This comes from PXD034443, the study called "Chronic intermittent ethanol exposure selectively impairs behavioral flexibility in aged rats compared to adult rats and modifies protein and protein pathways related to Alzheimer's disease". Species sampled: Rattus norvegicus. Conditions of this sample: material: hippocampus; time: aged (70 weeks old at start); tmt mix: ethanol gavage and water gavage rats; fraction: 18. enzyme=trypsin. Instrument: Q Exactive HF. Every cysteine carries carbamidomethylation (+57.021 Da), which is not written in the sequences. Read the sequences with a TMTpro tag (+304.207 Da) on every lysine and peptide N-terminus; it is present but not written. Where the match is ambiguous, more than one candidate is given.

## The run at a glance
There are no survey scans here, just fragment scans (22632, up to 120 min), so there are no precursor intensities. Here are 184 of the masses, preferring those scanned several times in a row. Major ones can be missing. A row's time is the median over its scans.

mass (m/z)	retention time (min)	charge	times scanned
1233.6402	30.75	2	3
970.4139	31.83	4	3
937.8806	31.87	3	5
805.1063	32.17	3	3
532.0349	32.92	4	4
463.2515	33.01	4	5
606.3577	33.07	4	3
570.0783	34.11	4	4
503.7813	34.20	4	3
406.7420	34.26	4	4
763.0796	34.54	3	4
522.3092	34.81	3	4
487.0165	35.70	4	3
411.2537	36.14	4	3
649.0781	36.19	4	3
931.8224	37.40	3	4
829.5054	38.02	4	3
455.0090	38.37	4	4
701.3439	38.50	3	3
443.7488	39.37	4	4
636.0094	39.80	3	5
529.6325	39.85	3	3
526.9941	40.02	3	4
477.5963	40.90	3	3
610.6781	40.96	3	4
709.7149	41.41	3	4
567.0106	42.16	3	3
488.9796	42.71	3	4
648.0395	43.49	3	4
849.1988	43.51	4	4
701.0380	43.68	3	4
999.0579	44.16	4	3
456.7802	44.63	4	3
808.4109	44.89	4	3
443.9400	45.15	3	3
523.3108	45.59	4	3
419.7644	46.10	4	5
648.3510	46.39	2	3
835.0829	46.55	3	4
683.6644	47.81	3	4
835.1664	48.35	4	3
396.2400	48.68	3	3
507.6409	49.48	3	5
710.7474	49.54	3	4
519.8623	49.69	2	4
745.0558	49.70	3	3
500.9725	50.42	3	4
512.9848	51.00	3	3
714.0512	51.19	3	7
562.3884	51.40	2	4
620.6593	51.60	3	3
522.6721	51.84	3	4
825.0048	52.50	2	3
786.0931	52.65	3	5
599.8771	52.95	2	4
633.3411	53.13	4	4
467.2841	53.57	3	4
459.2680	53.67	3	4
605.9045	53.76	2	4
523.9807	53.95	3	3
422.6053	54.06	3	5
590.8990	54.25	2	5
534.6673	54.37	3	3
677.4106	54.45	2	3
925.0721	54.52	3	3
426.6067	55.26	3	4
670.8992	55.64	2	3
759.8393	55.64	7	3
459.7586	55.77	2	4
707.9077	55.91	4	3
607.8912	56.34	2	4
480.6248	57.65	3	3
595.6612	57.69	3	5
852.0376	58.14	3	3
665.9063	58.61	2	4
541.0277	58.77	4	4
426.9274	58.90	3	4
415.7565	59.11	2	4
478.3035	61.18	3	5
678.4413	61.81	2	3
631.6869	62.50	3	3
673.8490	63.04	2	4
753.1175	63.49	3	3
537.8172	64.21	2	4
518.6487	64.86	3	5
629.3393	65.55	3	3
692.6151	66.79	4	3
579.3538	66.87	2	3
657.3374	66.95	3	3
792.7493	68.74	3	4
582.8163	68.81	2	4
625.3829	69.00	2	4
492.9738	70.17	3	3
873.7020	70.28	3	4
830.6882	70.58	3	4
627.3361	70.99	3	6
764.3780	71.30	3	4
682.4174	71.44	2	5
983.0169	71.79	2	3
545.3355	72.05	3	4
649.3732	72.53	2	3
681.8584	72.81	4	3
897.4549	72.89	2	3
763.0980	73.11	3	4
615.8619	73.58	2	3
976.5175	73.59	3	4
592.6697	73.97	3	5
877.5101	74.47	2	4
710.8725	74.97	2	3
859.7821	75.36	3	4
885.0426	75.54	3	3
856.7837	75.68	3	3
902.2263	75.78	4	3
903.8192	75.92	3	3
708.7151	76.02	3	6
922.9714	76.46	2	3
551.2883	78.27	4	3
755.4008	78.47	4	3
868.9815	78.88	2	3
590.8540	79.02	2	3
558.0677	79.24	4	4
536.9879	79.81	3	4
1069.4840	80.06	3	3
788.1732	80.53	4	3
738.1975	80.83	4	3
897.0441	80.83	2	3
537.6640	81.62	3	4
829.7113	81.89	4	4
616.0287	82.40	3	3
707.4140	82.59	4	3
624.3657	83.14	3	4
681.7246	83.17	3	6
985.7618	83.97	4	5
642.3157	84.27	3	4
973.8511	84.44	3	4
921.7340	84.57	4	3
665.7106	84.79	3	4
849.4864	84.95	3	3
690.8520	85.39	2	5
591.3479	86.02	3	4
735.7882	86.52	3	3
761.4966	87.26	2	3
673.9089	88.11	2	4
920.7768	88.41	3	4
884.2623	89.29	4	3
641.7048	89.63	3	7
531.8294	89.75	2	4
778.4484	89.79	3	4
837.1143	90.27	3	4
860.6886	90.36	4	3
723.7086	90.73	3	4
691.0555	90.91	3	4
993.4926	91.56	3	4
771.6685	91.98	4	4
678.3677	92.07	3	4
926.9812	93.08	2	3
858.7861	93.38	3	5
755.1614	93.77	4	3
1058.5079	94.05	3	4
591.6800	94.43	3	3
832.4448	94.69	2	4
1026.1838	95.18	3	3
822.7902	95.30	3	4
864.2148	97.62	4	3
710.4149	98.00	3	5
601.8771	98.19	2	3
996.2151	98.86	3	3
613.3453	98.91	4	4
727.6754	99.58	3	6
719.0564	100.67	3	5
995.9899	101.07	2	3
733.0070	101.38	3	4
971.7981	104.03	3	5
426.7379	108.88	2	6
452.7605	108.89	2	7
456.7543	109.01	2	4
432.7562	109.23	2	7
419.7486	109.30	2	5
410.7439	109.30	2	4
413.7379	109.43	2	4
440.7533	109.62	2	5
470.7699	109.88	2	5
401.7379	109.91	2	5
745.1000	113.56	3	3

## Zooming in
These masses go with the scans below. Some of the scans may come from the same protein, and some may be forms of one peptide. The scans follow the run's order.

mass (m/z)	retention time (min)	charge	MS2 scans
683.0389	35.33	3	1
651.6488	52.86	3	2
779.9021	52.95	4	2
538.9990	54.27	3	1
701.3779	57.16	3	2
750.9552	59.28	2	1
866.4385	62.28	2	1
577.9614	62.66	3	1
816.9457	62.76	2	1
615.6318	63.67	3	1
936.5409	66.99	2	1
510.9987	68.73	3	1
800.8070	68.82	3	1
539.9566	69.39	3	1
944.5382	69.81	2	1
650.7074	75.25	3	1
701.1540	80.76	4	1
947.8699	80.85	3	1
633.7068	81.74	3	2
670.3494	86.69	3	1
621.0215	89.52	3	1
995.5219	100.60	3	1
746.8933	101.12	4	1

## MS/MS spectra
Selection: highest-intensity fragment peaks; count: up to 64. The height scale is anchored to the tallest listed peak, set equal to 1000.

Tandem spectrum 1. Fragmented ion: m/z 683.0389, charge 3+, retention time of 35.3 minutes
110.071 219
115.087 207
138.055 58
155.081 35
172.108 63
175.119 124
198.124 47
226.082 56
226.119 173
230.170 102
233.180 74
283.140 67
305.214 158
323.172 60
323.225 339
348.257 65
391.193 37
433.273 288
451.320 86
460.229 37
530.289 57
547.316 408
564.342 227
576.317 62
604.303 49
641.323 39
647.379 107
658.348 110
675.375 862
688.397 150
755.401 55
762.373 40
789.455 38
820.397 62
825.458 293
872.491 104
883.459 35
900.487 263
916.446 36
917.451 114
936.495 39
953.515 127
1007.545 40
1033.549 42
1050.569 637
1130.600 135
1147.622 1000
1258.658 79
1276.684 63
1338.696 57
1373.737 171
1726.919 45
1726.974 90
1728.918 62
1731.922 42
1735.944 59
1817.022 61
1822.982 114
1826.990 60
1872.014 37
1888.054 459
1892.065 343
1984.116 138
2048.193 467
Interpreted peaks:
175.119 y(1)
391.193 y(3)
688.397 y(6)
825.458 y(7)
953.515 y(8)
1050.569 y(9)
1147.622 y(10)
433.273 b(1)
547.316 b(2)
675.375 b(3)
900.487 b(5)
936.495 y(8)-NH3
1033.549 y(9)-NH3
1130.600 y(10)-NH3
1258.658 y(11)-NH3
530.289 b(2)-NH3
658.348 b(3)-NH3
755.401 b(4)-NH3
883.459 b(5)-NH3
1726.919 b(13)-NH3
647.379 a(3)
872.491 a(5)
198.124 internal QP-CO
226.119 internal QP
323.172 internal PQP
460.229 internal PPQH
110.071 immonium H
305.214 cleaved tag
Sequences that fit:
#1 QNQPQPPQHLALSER (high)
From: Proline-rich protein 3 (Prr3, Q6MG07)

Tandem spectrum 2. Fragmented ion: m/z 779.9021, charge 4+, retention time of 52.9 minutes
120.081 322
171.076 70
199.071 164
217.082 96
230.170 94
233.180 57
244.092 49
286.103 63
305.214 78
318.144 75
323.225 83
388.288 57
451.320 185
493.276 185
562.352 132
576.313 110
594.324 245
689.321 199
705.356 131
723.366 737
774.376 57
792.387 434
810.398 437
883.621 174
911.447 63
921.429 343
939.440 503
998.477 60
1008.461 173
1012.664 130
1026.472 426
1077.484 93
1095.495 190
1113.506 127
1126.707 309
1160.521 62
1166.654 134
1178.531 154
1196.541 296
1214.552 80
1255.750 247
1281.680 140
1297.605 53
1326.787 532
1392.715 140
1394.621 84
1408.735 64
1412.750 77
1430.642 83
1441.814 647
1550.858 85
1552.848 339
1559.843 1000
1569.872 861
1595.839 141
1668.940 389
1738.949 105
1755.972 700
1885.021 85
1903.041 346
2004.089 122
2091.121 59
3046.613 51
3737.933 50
Interpreted peaks:
451.320 y(1)
883.621 y(2)
1012.664 y(3)
1126.707 y(4)
1255.750 y(5)
1326.787 y(6)
1441.814 y(7)
1569.872 y(8)
1668.940 y(9)
1755.972 y(10)
1903.041 y(11)
2004.089 y(12)
2091.121 y(13)
493.276 b(2)
594.324 b(3)
723.366 b(4)
810.398 b(5)
939.440 b(6)
1026.472 b(7)
1113.506 b(8)
1214.552 b(9)
1552.848 y(8)-NH3
1738.949 y(10)-NH3
1885.021 y(11)-H2O
576.313 b(3)-H2O
705.356 b(4)-H2O
792.387 b(5)-H2O
921.429 b(6)-H2O
1008.461 b(7)-H2O
1095.495 b(8)-H2O
1196.541 b(9)-H2O
1430.642 b(11)-H2O
911.447 a(6)
998.477 a(7)
199.071 internal ES-H2O
217.082 internal ES
244.092 internal QD
562.352 internal EK
120.081 immonium F
305.214 cleaved tag
Sequences that fit:
#1 GMTESESSTFSVQDAENEKK (high)
From: Solute carrier family 39 member 10 (Slc39a10, D4A517)

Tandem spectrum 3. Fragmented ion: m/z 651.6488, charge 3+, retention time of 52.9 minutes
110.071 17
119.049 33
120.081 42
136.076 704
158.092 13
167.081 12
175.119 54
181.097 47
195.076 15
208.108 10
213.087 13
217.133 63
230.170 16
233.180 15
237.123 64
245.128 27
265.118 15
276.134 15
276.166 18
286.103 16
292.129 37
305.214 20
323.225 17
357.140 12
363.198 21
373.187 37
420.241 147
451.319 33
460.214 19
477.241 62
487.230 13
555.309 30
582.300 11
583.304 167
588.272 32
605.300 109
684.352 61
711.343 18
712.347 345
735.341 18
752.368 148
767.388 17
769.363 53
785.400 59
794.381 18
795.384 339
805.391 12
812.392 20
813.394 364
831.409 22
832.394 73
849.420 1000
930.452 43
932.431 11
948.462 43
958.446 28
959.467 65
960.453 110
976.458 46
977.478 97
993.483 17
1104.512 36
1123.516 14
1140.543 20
Interpreted peaks:
175.119 y(1)
276.166 y(2)
363.198 y(3)
477.241 y(4)
605.300 y(5)
752.368 y(6)
849.420 y(7)
977.478 y(8)
1140.543 y(9)
420.241 b(1)
583.304 b(2)
712.347 b(3)
813.394 b(4)
976.458 b(5)
1104.512 b(6)
158.092 y(1)-NH3
460.214 y(4)-NH3
588.272 y(5)-NH3
735.341 y(6)-NH3
831.409 y(7)-H2O
832.394 y(7)-NH3
959.467 y(8)-H2O
960.453 y(8)-NH3
1123.516 y(9)-NH3
795.384 b(4)-H2O
958.446 b(5)-H2O
555.309 a(2)
684.352 a(3)
785.400 a(4)
948.462 a(5)
217.133 internal PF-CO
237.123 internal TY-CO
245.128 internal PF
265.118 internal TY
276.134 internal FQ
292.129 internal YQ
373.187 internal QPF
487.230 internal PFQN
120.081 immonium F
136.076 immonium Y
305.214 cleaved tag
Sequences that fit:
#1 DYETYQPFQNSTR (high)
From: Catenin delta 2 (Ctnnd2, F1M787)

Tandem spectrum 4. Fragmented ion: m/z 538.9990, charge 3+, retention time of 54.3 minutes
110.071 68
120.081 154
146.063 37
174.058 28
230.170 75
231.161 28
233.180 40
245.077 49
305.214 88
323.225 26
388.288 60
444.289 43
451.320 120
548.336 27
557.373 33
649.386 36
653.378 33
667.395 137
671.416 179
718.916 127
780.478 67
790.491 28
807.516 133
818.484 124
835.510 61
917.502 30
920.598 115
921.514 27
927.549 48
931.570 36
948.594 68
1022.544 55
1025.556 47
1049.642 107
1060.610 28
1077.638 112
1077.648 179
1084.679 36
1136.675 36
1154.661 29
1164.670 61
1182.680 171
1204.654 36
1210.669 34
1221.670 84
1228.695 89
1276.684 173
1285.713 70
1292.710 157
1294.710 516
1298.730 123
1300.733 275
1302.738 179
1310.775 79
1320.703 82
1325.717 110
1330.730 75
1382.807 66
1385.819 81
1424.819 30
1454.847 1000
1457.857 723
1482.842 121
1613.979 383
Interpreted peaks:
451.320 y(1)
667.395 y(3)
780.478 y(4)
927.549 y(5)
231.161 b(1)++
835.510 b(4)
948.594 b(5)
1077.638 b(6)
1164.670 b(7)
649.386 y(3)-H2O
557.373 b(2)-NH3
671.416 b(3)-NH3
818.484 b(4)-NH3
931.570 b(5)-NH3
1060.610 b(6)-NH3
807.516 a(4)
920.598 a(5)
1049.642 a(6)
1136.675 a(7)
120.081 immonium F
305.214 cleaved tag
Sequences that fit:
#1 RLNFLESK (high)
From: AMP deaminase 3 (Ampd3, O09178)

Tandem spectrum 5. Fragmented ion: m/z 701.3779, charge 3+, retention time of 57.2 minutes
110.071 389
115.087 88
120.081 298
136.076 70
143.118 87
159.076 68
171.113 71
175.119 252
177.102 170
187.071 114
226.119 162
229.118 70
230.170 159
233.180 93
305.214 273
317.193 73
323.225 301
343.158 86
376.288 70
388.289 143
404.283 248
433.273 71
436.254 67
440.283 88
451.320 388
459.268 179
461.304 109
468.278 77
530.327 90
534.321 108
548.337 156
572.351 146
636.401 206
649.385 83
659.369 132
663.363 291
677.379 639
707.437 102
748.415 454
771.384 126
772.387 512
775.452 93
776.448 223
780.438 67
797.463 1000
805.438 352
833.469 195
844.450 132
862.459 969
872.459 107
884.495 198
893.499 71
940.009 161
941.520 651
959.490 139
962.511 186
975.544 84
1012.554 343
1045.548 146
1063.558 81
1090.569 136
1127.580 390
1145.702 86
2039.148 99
Interpreted peaks:
175.119 y(1)
317.193 y(3)
459.268 y(5)
572.351 y(6)
797.463 y(8)
884.495 y(9)
941.520 y(10)
1012.554 y(11)
1127.580 y(12)
404.283 b(1)
461.304 b(2)
548.337 b(3)
677.379 b(4)
748.415 b(5)
805.438 b(6)
862.459 b(7)
975.544 b(8)
1090.569 b(9)
780.438 y(8)-NH3
530.327 b(3)-H2O
659.369 b(4)-H2O
844.450 b(7)-H2O
376.288 a(1)
649.385 a(4)
143.118 internal GL-CO
159.076 internal DA-CO
171.113 internal GL
187.071 internal DA
226.119 internal PQ
229.118 internal LD
305.214 cleaved tag
Sequences that fit:
#1 VGSEAGGLDAGSPQLAAAAR (high)
From: Peptide chain release factor 1-like, mitochondrial (Mtrf1l, Q4V7E5)

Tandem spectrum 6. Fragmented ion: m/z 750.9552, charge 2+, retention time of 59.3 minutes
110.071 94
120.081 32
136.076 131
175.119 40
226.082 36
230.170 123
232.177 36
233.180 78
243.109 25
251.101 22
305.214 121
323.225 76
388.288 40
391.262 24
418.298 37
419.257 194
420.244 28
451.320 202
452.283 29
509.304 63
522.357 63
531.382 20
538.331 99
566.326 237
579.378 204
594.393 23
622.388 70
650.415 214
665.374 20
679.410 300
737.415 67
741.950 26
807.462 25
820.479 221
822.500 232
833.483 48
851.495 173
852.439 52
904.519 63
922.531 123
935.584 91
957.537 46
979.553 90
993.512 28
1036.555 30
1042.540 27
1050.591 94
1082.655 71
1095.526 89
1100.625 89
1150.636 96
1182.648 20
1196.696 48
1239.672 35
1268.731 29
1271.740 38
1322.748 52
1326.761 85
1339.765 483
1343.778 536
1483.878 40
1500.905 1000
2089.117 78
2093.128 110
Interpreted peaks:
451.320 y(1)
522.357 y(2)
579.378 y(3)
650.415 y(4)
822.500 y(6)
935.584 y(7)
1082.655 y(8)
419.257 b(1)
566.326 b(2)
679.410 b(3)
851.495 b(5)
922.531 b(6)
979.553 b(7)
1050.591 b(8)
833.483 b(5)-H2O
904.519 b(6)-H2O
391.262 a(1)
538.331 a(2)
741.950 precursor-H2O++
1500.905 precursor
120.081 immonium F
305.214 cleaved tag
Sequences that fit:
#1 NFLATAGAK (high)
From: Aconitate hydratase, mitochondrial (Aco2, Q9ER34)

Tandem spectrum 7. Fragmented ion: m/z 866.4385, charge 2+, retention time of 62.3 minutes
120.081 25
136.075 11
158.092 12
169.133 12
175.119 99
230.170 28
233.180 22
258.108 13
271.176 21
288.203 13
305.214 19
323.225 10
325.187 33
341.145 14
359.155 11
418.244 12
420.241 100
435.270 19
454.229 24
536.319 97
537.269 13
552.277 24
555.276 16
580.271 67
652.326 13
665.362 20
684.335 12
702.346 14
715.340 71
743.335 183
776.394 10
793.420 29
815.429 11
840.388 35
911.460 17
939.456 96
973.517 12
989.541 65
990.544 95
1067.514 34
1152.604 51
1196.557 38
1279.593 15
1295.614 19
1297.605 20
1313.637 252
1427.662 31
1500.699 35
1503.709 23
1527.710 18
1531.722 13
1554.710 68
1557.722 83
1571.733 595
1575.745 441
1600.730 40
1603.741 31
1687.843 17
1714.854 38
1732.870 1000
Interpreted peaks:
175.119 y(1)
288.203 y(2)
435.270 y(3)
536.319 y(4)
665.362 y(5)
793.420 y(6)
989.541 y(8)
1152.604 y(9)
420.241 b(1)
580.271 b(2)
743.335 b(3)
840.388 b(4)
939.456 b(5)
1067.514 b(6)
1196.557 b(7)
1297.605 b(8)
158.092 y(1)-NH3
271.176 y(2)-NH3
418.244 y(3)-NH3
776.394 y(6)-NH3
1295.614 y(10)-NH3
1279.593 b(8)-H2O
552.277 a(2)
715.340 a(3)
911.460 a(5)
325.187 internal PVQ
341.145 internal QET-H2O
359.155 internal QET
454.229 internal PVQE
555.276 internal PVQET
702.346 internal PVQETF
120.081 immonium F
136.075 immonium Y
305.214 cleaved tag
Sequences that fit:
#1 DCYPVQETFIR (high)
From: Mammalian ependymin-related protein 1 (Epdr1, Q5XII0)

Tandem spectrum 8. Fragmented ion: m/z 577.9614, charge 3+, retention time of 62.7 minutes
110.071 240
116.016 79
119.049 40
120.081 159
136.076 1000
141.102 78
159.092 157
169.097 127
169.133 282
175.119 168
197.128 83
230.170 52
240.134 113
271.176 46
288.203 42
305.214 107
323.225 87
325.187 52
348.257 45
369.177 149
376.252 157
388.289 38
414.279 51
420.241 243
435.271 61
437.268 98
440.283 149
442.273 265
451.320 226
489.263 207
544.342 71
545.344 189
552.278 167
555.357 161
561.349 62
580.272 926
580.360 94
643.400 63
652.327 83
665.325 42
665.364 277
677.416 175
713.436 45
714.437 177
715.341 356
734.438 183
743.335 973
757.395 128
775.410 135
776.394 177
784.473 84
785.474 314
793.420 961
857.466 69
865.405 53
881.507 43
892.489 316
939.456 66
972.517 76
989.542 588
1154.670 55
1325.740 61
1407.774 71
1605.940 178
The same neutral mass as scan 7, in a different charge state and at about the same time. Recurring here: scan 7's b(3), b(5), y(1), y(2), y(3), y(5), y(6) and y(8).
Interpreted peaks:
175.119 y(1)
288.203 y(2)
435.271 y(3)
665.364 y(5)
793.420 y(6)
892.489 y(7)
989.542 y(8)
420.241 b(1)
580.272 b(2)
743.335 b(3)
939.456 b(5)
271.176 y(2)-NH3
775.410 y(6)-H2O
776.394 y(6)-NH3
972.517 y(8)-NH3
552.278 a(2)
715.341 a(3)
169.133 internal PV-CO
197.128 internal PV
325.187 internal PVQ
120.081 immonium F
136.076 immonium Y
305.214 cleaved tag
Sequences that fit:
#1 DCYPVQETFIR (high)
From: Mammalian ependymin-related protein 1 (Epdr1, Q5XII0)

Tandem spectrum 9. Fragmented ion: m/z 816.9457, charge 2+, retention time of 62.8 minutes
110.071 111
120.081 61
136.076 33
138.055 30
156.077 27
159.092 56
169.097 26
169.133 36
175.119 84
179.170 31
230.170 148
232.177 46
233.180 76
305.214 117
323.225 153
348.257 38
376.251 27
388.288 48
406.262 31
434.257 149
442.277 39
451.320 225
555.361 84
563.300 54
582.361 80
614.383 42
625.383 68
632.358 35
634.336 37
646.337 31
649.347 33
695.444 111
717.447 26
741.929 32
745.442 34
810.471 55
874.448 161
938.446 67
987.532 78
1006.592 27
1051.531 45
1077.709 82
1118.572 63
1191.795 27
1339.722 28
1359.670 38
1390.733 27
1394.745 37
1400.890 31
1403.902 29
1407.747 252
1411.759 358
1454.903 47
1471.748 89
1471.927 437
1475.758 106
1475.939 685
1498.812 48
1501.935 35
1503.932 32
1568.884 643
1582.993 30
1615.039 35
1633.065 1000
Interpreted peaks:
451.320 y(1)
582.361 y(2)
695.444 y(3)
810.471 y(4)
434.257 b(1)
563.300 b(2)
938.446 b(5)
1051.531 b(6)
1006.592 y(6)-CH4SO
646.337 b(3)-CH4SO
874.448 b(5)-CH4SO
987.532 b(6)-CH4SO
1118.572 b(7)-CH4SO
406.262 a(1)
305.214 cleaved tag
Sequences that fit:
#1 EEM(+15.99)LDIMK (fairly high)
From: A-type potassium channel modulatory protein KCNIP2 (Kcnip2, Q9JM59) (or a close relative)

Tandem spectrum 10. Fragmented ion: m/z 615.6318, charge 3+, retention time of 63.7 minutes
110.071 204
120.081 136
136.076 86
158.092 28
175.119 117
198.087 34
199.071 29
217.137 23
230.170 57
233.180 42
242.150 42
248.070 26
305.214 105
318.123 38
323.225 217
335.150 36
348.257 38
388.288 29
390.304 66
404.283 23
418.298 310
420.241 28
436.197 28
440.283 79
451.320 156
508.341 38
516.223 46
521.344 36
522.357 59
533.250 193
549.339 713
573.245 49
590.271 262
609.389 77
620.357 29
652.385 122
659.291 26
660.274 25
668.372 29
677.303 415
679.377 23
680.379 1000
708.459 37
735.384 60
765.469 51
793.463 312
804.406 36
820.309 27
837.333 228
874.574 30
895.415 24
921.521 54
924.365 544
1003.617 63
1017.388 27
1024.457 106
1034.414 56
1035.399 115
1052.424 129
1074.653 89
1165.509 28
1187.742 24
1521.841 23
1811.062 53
Interpreted peaks:
175.119 y(1)
335.150 y(2)
436.197 y(3)
533.250 y(4)
590.271 y(5)
677.303 y(6)
837.333 y(7)
924.365 y(8)
1052.424 y(9)
1165.509 y(10)
418.298 b(1)
549.339 b(2)
680.379 b(3)
793.463 b(4)
921.521 b(5)
158.092 y(1)-NH3
318.123 y(2)-NH3
516.223 y(4)-NH3
573.245 y(5)-NH3
659.291 y(6)-H2O
660.274 y(6)-NH3
820.309 y(7)-NH3
1034.414 y(9)-H2O
1035.399 y(9)-NH3
390.304 a(1)
521.344 a(2)
652.385 a(3)
765.469 a(4)
242.150 internal LQ
248.070 internal SC
305.214 cleaved tag
Sequences that fit:
#1 LMMLQSCSGPTCR (high)
From: N-acetylglucosamine-6-sulfatase (Gns, Q32KJ5)

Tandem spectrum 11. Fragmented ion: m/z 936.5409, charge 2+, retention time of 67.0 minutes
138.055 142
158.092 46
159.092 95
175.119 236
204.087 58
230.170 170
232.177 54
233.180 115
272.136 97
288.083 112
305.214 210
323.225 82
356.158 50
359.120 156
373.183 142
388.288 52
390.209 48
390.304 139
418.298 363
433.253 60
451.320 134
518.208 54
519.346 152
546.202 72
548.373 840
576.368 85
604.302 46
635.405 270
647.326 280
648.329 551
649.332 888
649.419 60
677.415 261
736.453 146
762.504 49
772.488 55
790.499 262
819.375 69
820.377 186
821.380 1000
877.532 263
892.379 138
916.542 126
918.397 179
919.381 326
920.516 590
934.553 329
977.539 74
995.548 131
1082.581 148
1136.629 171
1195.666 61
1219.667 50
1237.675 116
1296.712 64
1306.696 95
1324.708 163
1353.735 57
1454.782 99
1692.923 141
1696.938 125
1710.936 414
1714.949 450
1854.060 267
Interpreted peaks:
451.320 y(1)
548.373 y(2)
635.405 y(3)
736.453 y(4)
995.548 y(6)
1082.581 y(7)
1195.666 y(8)
1296.712 y(9)
1353.735 y(10)
1454.782 y(11)
418.298 b(1)
519.346 b(2)
576.368 b(3)
677.415 b(4)
790.499 b(5)
877.532 b(6)
934.553 b(7)
1136.629 b(8)
1237.675 b(9)
1324.708 b(10)
920.516 y(5)-H2O
977.539 y(6)-H2O
772.488 b(5)-H2O
916.542 b(7)-H2O
1219.667 b(9)-H2O
1306.696 b(10)-H2O
390.304 a(1)
649.419 a(4)
762.504 a(5)
159.092 immonium W
305.214 cleaved tag
Sequences that fit:
#1 LTGTLSGW(+15.99)TSPK (fairly high)
From: Aconitate hydratase, mitochondrial (Aco2, Q9ER34)

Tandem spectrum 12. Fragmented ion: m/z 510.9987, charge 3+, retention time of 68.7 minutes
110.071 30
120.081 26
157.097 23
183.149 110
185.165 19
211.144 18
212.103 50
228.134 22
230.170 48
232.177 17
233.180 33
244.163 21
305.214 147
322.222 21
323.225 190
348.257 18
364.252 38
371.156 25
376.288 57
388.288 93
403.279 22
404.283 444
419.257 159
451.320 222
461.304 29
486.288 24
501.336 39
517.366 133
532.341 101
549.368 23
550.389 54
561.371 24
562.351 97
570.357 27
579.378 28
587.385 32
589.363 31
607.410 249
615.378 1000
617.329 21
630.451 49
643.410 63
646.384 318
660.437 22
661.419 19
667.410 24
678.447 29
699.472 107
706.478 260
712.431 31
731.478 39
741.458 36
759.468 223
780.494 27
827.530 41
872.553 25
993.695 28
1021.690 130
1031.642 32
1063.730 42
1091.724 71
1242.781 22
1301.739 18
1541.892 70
Interpreted peaks:
451.320 y(1)
550.389 y(2)
607.410 y(3)
706.478 y(4)
404.283 b(1)
501.336 b(2)
615.378 b(3)
712.431 b(4)
376.288 a(1)
587.385 a(3)
157.097 internal VG
183.149 internal PI-CO
211.144 internal PI
212.103 internal PN
305.214 cleaved tag
Sequences that fit:
#1 VPNPIVGVK (high)
From: Poly(A) polymerase (Papola, A0A8I6A6U9)

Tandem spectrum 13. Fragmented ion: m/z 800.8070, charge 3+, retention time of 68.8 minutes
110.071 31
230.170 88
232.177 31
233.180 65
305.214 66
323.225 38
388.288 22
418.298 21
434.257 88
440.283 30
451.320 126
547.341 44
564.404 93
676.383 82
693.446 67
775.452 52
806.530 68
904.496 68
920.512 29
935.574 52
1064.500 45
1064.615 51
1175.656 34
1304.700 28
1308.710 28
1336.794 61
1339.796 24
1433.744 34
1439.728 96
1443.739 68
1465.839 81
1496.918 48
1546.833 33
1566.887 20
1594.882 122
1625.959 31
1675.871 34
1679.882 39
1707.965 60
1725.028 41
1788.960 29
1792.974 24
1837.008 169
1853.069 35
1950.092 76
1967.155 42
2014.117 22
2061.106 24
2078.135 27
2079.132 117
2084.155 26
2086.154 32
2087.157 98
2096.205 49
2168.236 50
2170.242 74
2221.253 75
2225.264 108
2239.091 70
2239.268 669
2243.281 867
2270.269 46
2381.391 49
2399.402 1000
Interpreted peaks:
451.320 y(1)
564.404 y(2)
693.446 y(3)
806.530 y(4)
935.574 y(5)
1064.615 y(6)
1496.918 y(7)
1625.959 y(8)
1725.028 y(9)
1967.155 y(11)
434.257 b(1)
547.341 b(2)
676.383 b(3)
775.452 b(4)
904.496 b(5)
1336.794 b(6)
1465.839 b(7)
1594.882 b(8)
1707.965 b(9)
1837.008 b(10)
1950.092 b(11)
1566.887 a(8)
305.214 cleaved tag
Sequences that fit:
#1 EIEVEKEELELK (high)
From: Golgin B1 (Golgb1, G3V6A8)

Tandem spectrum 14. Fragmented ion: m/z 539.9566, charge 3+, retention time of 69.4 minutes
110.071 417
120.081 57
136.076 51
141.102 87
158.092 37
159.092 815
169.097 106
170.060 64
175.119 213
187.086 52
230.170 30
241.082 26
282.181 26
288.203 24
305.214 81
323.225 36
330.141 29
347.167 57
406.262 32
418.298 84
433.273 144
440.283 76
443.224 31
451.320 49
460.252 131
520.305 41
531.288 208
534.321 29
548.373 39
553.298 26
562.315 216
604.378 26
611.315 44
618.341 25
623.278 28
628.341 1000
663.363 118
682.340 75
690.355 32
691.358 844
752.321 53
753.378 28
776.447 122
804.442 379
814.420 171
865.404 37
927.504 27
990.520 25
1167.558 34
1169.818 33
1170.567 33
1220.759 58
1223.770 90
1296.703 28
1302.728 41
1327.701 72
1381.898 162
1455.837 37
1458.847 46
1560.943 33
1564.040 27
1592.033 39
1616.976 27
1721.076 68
Interpreted peaks:
175.119 y(1)
347.167 y(3)
460.252 y(4)
531.288 y(5)
628.341 y(6)
814.420 y(7)
927.504 y(8)
433.273 b(1)
562.315 b(2)
691.358 b(3)
804.442 b(4)
990.520 b(5)
158.092 y(1)-NH3
330.141 y(3)-NH3
443.224 y(4)-NH3
611.315 y(6)-NH3
534.321 a(2)
663.363 a(3)
776.447 a(4)
141.102 internal PA-CO
169.097 internal PA
282.181 internal PAL
159.092 immonium W
305.214 cleaved tag
Sequences that fit:
#1 QEEIWPALGDR (high)
From: Huntingtin (Htt, P51111)

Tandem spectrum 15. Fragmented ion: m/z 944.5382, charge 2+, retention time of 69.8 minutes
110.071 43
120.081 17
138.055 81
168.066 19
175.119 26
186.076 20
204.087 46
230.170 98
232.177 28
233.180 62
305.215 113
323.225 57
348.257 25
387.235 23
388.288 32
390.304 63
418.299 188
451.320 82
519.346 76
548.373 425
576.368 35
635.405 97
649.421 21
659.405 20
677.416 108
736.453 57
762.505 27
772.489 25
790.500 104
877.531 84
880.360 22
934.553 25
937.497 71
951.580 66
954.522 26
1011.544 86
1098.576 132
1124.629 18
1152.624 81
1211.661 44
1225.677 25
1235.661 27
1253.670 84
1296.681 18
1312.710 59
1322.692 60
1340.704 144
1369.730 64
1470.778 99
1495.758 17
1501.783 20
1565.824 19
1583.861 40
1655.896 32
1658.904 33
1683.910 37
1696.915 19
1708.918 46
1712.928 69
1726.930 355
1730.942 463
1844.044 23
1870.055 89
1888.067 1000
Relative to scan 11, the neutral mass is about 15.99 Da heavier. The peaks in common include that scan's b(4), b(5), b(6), b(7), y(1), y(2), y(3) and y(4). Shifted by that mass: scan 11's b(8) to 1152.624, b(9) to 1253.670, b(10) to 1340.704, y(6) to 1011.544, y(7) to 1098.576.
Interpreted peaks:
451.320 y(1)
548.373 y(2)
635.405 y(3)
736.453 y(4)
954.522 y(5)
1011.544 y(6)
1098.576 y(7)
1211.661 y(8)
1312.710 y(9)
1369.730 y(10)
1470.778 y(11)
418.299 b(1)
519.346 b(2)
576.368 b(3)
677.416 b(4)
790.500 b(5)
877.531 b(6)
934.553 b(7)
1152.624 b(8)
1253.670 b(9)
1340.704 b(10)
937.497 y(5)-NH3
659.405 b(4)-H2O
772.489 b(5)-H2O
1235.661 b(9)-H2O
1322.692 b(10)-H2O
390.304 a(1)
649.421 a(4)
762.505 a(5)
1124.629 a(8)
1225.677 a(9)
1888.067 precursor
305.215 cleaved tag
Sequences that fit:
#1 LTGTLSGW(+31.99)TSPK (fairly high)
From: Aconitate hydratase, mitochondrial (Aco2, Q9ER34)

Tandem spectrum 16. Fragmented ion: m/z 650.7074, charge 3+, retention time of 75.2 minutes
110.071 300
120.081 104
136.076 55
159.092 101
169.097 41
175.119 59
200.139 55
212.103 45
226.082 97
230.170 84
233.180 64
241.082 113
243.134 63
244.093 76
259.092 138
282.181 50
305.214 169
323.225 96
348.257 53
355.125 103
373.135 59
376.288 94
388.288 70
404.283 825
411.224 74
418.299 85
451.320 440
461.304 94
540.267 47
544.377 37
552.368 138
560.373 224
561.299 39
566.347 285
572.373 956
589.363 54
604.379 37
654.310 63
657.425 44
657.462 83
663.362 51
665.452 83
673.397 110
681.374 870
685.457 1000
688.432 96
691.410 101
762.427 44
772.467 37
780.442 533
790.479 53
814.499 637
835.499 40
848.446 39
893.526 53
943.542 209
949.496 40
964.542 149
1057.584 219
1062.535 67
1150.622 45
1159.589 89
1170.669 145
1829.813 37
Interpreted peaks:
451.320 y(1)
566.347 y(2)
681.374 y(3)
780.442 y(4)
893.526 y(5)
404.283 b(1)
572.373 b(3)
685.457 b(4)
814.499 b(5)
943.542 b(6)
1057.584 b(7)
1170.669 b(8)
663.362 y(3)-H2O
762.427 y(4)-H2O
376.288 a(1)
544.377 a(3)
657.462 a(4)
169.097 internal PA
226.082 internal EN-H2O
241.082 internal EE-H2O
243.134 internal IE
244.093 internal EN
259.092 internal EE
282.181 internal PAI
355.125 internal EEN-H2O
373.135 internal EEN
411.224 internal PAIE
540.267 internal PAIEE
654.310 internal PAIEEN
305.214 cleaved tag
Sequences that fit:
#1 VPAIEENLVDDK (high)
From: CREB-regulated transcription coactivator 2 (Crtc2, Q3LRZ1)

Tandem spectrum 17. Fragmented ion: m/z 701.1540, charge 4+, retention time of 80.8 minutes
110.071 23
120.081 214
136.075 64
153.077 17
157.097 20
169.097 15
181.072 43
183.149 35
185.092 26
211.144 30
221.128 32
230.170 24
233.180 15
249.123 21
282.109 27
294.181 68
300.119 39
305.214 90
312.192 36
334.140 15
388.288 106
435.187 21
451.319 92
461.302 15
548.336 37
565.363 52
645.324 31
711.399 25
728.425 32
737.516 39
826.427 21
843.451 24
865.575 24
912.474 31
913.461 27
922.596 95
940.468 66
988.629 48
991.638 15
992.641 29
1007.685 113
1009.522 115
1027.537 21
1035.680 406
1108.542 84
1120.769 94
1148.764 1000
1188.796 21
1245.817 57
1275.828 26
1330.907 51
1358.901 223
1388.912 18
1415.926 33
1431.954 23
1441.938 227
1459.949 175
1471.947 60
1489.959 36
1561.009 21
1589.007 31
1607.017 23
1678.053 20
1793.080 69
Interpreted peaks:
451.319 y(1)
565.363 y(2)
728.425 y(3)
843.451 y(4)
912.474 y(5)
1009.522 y(6)
737.516 b(1)
865.575 b(2)
922.596 b(3)
1035.680 b(4)
1148.764 b(5)
1245.817 b(6)
1358.901 b(7)
1459.949 b(8)
1607.017 b(9)
1678.053 b(10)
1793.080 b(11)
548.336 y(2)-NH3
711.399 y(3)-NH3
826.427 y(4)-NH3
1441.938 b(8)-H2O
1589.007 b(9)-H2O
1007.685 a(4)
1120.769 a(5)
1330.907 a(7)
1431.954 a(8)
183.149 internal LP-CO
211.144 internal LP
221.128 internal TF-CO
249.123 internal TF
282.109 internal DPS(-18.01)
294.181 internal PLT-H2O
312.192 internal PLT
334.140 internal FAD
435.187 internal TFAD
645.324 internal PLTFAD
120.081 immonium F
136.075 immonium Y
305.214 cleaved tag
Sequences that fit:
#1 KQGLLPLTFADPS(-18.01)DYNK (medium)
#2 KQGLLPLTFAD(-18.01)PSDYNK (very low)
From: Aconitate hydratase, mitochondrial (Aco2, Q9ER34)

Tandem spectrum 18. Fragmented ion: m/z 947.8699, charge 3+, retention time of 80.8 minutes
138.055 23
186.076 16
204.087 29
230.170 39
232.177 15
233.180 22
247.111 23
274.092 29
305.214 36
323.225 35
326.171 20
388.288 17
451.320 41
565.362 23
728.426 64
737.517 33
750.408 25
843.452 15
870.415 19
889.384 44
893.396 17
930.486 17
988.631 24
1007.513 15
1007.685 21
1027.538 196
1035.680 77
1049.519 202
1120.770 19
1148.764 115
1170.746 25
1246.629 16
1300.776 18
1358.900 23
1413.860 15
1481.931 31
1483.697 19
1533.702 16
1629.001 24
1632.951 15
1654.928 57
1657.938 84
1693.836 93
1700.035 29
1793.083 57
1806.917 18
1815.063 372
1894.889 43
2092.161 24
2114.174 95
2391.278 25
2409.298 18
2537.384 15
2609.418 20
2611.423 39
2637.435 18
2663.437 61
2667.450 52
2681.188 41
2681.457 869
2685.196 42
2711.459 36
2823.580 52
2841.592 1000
Interpreted peaks: none made
Sequences that fit: none found

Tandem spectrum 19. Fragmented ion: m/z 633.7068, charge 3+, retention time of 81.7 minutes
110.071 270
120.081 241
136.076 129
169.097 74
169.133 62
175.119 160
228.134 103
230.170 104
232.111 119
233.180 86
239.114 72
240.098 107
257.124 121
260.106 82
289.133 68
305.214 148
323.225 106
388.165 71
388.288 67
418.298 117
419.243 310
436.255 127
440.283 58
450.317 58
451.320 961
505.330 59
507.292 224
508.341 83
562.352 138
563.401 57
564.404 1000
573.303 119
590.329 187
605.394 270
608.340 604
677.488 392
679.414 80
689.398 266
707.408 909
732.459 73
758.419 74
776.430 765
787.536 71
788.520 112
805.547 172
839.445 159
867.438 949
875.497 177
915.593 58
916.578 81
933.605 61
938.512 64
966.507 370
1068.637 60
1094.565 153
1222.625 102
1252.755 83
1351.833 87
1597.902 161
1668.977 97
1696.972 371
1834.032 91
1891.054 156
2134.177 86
Interpreted peaks:
451.320 y(1)
564.404 y(2)
677.488 y(3)
805.547 y(4)
933.605 y(5)
436.255 b(1)
507.292 b(2)
608.340 b(3)
707.408 b(4)
867.438 b(5)
966.507 b(6)
1094.565 b(7)
1222.625 b(8)
787.536 y(4)-H2O
788.520 y(4)-NH3
916.578 y(5)-NH3
590.329 b(3)-H2O
689.398 b(4)-H2O
679.414 a(4)
839.445 a(5)
938.512 a(6)
228.134 internal VQ
232.111 internal VC-CO
257.124 internal QQ
260.106 internal VC
388.165 internal CVQ
305.214 cleaved tag
Sequences that fit:
#1 MATVCVQQLLK (high)
From: Huntingtin (Htt, P51111)

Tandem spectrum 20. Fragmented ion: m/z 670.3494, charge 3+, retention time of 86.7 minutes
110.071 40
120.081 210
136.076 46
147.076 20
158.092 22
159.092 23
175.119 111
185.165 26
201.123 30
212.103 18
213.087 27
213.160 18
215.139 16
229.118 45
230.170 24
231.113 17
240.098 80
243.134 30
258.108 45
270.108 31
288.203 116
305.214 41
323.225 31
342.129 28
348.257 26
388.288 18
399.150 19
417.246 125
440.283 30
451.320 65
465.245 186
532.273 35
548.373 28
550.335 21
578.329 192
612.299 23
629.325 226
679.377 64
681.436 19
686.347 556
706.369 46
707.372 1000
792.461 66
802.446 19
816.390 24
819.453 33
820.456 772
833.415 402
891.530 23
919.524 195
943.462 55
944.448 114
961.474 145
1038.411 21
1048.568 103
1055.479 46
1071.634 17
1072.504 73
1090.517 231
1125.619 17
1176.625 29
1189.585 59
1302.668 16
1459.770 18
Interpreted peaks:
175.119 y(1)
288.203 y(2)
417.246 y(3)
532.273 y(4)
629.325 y(5)
686.347 y(6)
833.415 y(7)
961.474 y(8)
1090.517 y(9)
1189.585 y(10)
1302.668 y(11)
465.245 b(1)
578.329 b(2)
707.372 b(3)
820.456 b(4)
919.524 b(5)
1048.568 b(6)
1176.625 b(7)
158.092 y(1)-NH3
612.299 y(5)-NH3
816.390 y(7)-NH3
943.462 y(8)-H2O
944.448 y(8)-NH3
1072.504 y(9)-H2O
802.446 b(4)-H2O
1459.770 b(10)-H2O
550.335 a(2)
679.377 a(3)
792.461 a(4)
891.530 a(5)
185.165 internal LV-CO
201.123 internal VE-CO
213.087 internal PD
213.160 internal LV
215.139 internal LE-CO
229.118 internal VE
240.098 internal EQ-H2O
243.134 internal LE
258.108 internal EQ
270.108 internal GPD
342.129 internal PDE
399.150 internal GPDE
120.081 immonium F
305.214 cleaved tag
Sequences that fit:
#1 CLELVEQFGPDELR (high)
From: FAST kinase domain-containing protein 4 (Tbrg4, Q5M9G9)

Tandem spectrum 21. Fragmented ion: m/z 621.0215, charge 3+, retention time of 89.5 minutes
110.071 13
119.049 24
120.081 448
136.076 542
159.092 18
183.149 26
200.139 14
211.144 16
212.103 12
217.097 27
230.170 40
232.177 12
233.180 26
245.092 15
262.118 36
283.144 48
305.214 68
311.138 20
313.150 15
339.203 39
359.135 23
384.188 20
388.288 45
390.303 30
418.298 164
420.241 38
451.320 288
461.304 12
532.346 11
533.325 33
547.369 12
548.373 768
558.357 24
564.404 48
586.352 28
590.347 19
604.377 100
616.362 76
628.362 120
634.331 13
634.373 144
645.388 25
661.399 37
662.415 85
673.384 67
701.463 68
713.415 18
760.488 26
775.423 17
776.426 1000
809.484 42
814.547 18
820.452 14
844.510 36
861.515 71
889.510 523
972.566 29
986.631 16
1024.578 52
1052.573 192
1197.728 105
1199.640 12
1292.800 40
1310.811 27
Interpreted peaks:
451.320 y(1)
548.373 y(2)
662.415 y(3)
809.484 y(4)
418.298 b(1)
604.377 b(2)
661.399 b(3)
776.426 b(4)
889.510 b(5)
1052.573 b(6)
1199.640 b(7)
645.388 y(3)-NH3
390.303 a(1)
861.515 a(5)
1024.578 a(6)
212.103 internal NP
262.118 internal FN
283.144 internal YF-CO
311.138 internal YF
359.135 internal WGD
120.081 immonium F
136.076 immonium Y
159.092 immonium W
305.214 cleaved tag
Sequences that fit:
#1 LWGDIYFNPK (high)
From: 116 kDa U5 small nuclear ribonucleoprotein component (Eftud2, F1LM66)

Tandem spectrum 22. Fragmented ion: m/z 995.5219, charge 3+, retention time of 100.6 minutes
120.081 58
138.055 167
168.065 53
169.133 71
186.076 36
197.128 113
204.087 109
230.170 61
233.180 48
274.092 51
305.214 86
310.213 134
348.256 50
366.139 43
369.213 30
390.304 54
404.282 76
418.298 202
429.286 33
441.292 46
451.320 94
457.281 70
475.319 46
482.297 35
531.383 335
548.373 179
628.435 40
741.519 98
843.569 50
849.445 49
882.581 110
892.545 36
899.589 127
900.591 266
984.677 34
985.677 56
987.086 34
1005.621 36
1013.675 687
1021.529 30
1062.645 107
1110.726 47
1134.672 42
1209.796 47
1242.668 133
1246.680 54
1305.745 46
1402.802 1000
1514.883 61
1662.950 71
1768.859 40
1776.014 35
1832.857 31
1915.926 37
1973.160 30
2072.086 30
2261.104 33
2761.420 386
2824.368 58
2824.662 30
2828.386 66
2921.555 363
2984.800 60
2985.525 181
Interpreted peaks: none made
Sequences that fit: unknown

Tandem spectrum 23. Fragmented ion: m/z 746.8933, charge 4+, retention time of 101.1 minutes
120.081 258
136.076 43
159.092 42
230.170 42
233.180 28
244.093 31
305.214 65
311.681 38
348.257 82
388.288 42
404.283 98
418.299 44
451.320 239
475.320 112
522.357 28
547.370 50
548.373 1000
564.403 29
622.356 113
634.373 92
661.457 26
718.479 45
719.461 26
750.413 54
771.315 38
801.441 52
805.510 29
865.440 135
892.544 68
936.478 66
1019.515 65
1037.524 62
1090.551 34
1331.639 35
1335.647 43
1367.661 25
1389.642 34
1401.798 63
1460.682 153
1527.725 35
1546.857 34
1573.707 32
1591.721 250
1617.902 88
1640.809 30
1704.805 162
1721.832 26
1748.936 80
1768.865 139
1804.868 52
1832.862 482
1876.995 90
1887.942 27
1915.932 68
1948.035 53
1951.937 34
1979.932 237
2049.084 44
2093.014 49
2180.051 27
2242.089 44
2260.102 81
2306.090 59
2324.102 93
Interpreted peaks: none made
Sequences that fit: unassigned

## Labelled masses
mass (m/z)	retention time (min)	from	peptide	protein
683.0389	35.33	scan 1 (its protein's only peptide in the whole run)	QNQPQPPQHLALSER	Prr3 (rests on one peptide)
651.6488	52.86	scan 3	DYETYQPFQNSTR	Ctnnd2
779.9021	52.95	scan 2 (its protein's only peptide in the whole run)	GMTESESSTFSVQDAENEKK	Slc39a10 (rests on one peptide)
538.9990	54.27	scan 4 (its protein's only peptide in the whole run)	RLNFLESK	Ampd3 (rests on one peptide)
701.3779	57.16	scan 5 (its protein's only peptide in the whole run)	VGSEAGGLDAGSPQLAAAAR	Mtrf1l (rests on one peptide)
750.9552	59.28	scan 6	NFLATAGAK	Aco2
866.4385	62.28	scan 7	DCYPVQETFIR	Epdr1
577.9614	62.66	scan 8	DCYPVQETFIR	Epdr1
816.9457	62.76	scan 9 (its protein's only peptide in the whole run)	EEM(+15.99)LDIMK	Kcnip2 (or a close relative) (rests on one peptide)
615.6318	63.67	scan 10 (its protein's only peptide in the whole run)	LMMLQSCSGPTCR	Gns (rests on one peptide)
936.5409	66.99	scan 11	LTGTLSGW(+15.99)TSPK	Aco2
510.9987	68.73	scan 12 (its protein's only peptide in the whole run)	VPNPIVGVK	Papola (rests on one peptide)
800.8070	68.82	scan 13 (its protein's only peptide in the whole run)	EIEVEKEELELK	Golgb1 (rests on one peptide)
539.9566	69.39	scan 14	QEEIWPALGDR	Htt
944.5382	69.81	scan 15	LTGTLSGW(+31.99)TSPK	Aco2
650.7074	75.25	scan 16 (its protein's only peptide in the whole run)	VPAIEENLVDDK	Crtc2 (rests on one peptide)
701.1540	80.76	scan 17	KQGLLPLTFADPS(-18.01)DYNK (site uncertain)	Aco2
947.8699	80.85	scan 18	no label	-
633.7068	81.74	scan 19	MATVCVQQLLK	Htt
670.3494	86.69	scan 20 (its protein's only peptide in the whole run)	CLELVEQFGPDELR	Tbrg4 (rests on one peptide)
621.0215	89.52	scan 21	LWGDIYFNPK	Eftud2
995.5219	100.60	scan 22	no label	-
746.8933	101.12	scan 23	no label	-

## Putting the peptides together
- Scans 6, 11, 15 and 17: 3 peptides of Aconitate hydratase, mitochondrial (Aco2, Q9ER34). These scans cover residues 152-160, 234-245 and 701-717 of its 780 residues.
- Scans 14 and 19: 2 peptides of Huntingtin (Htt, P51111). These scans cover residues 1093-1103 and 1278-1288 of its 3110 residues.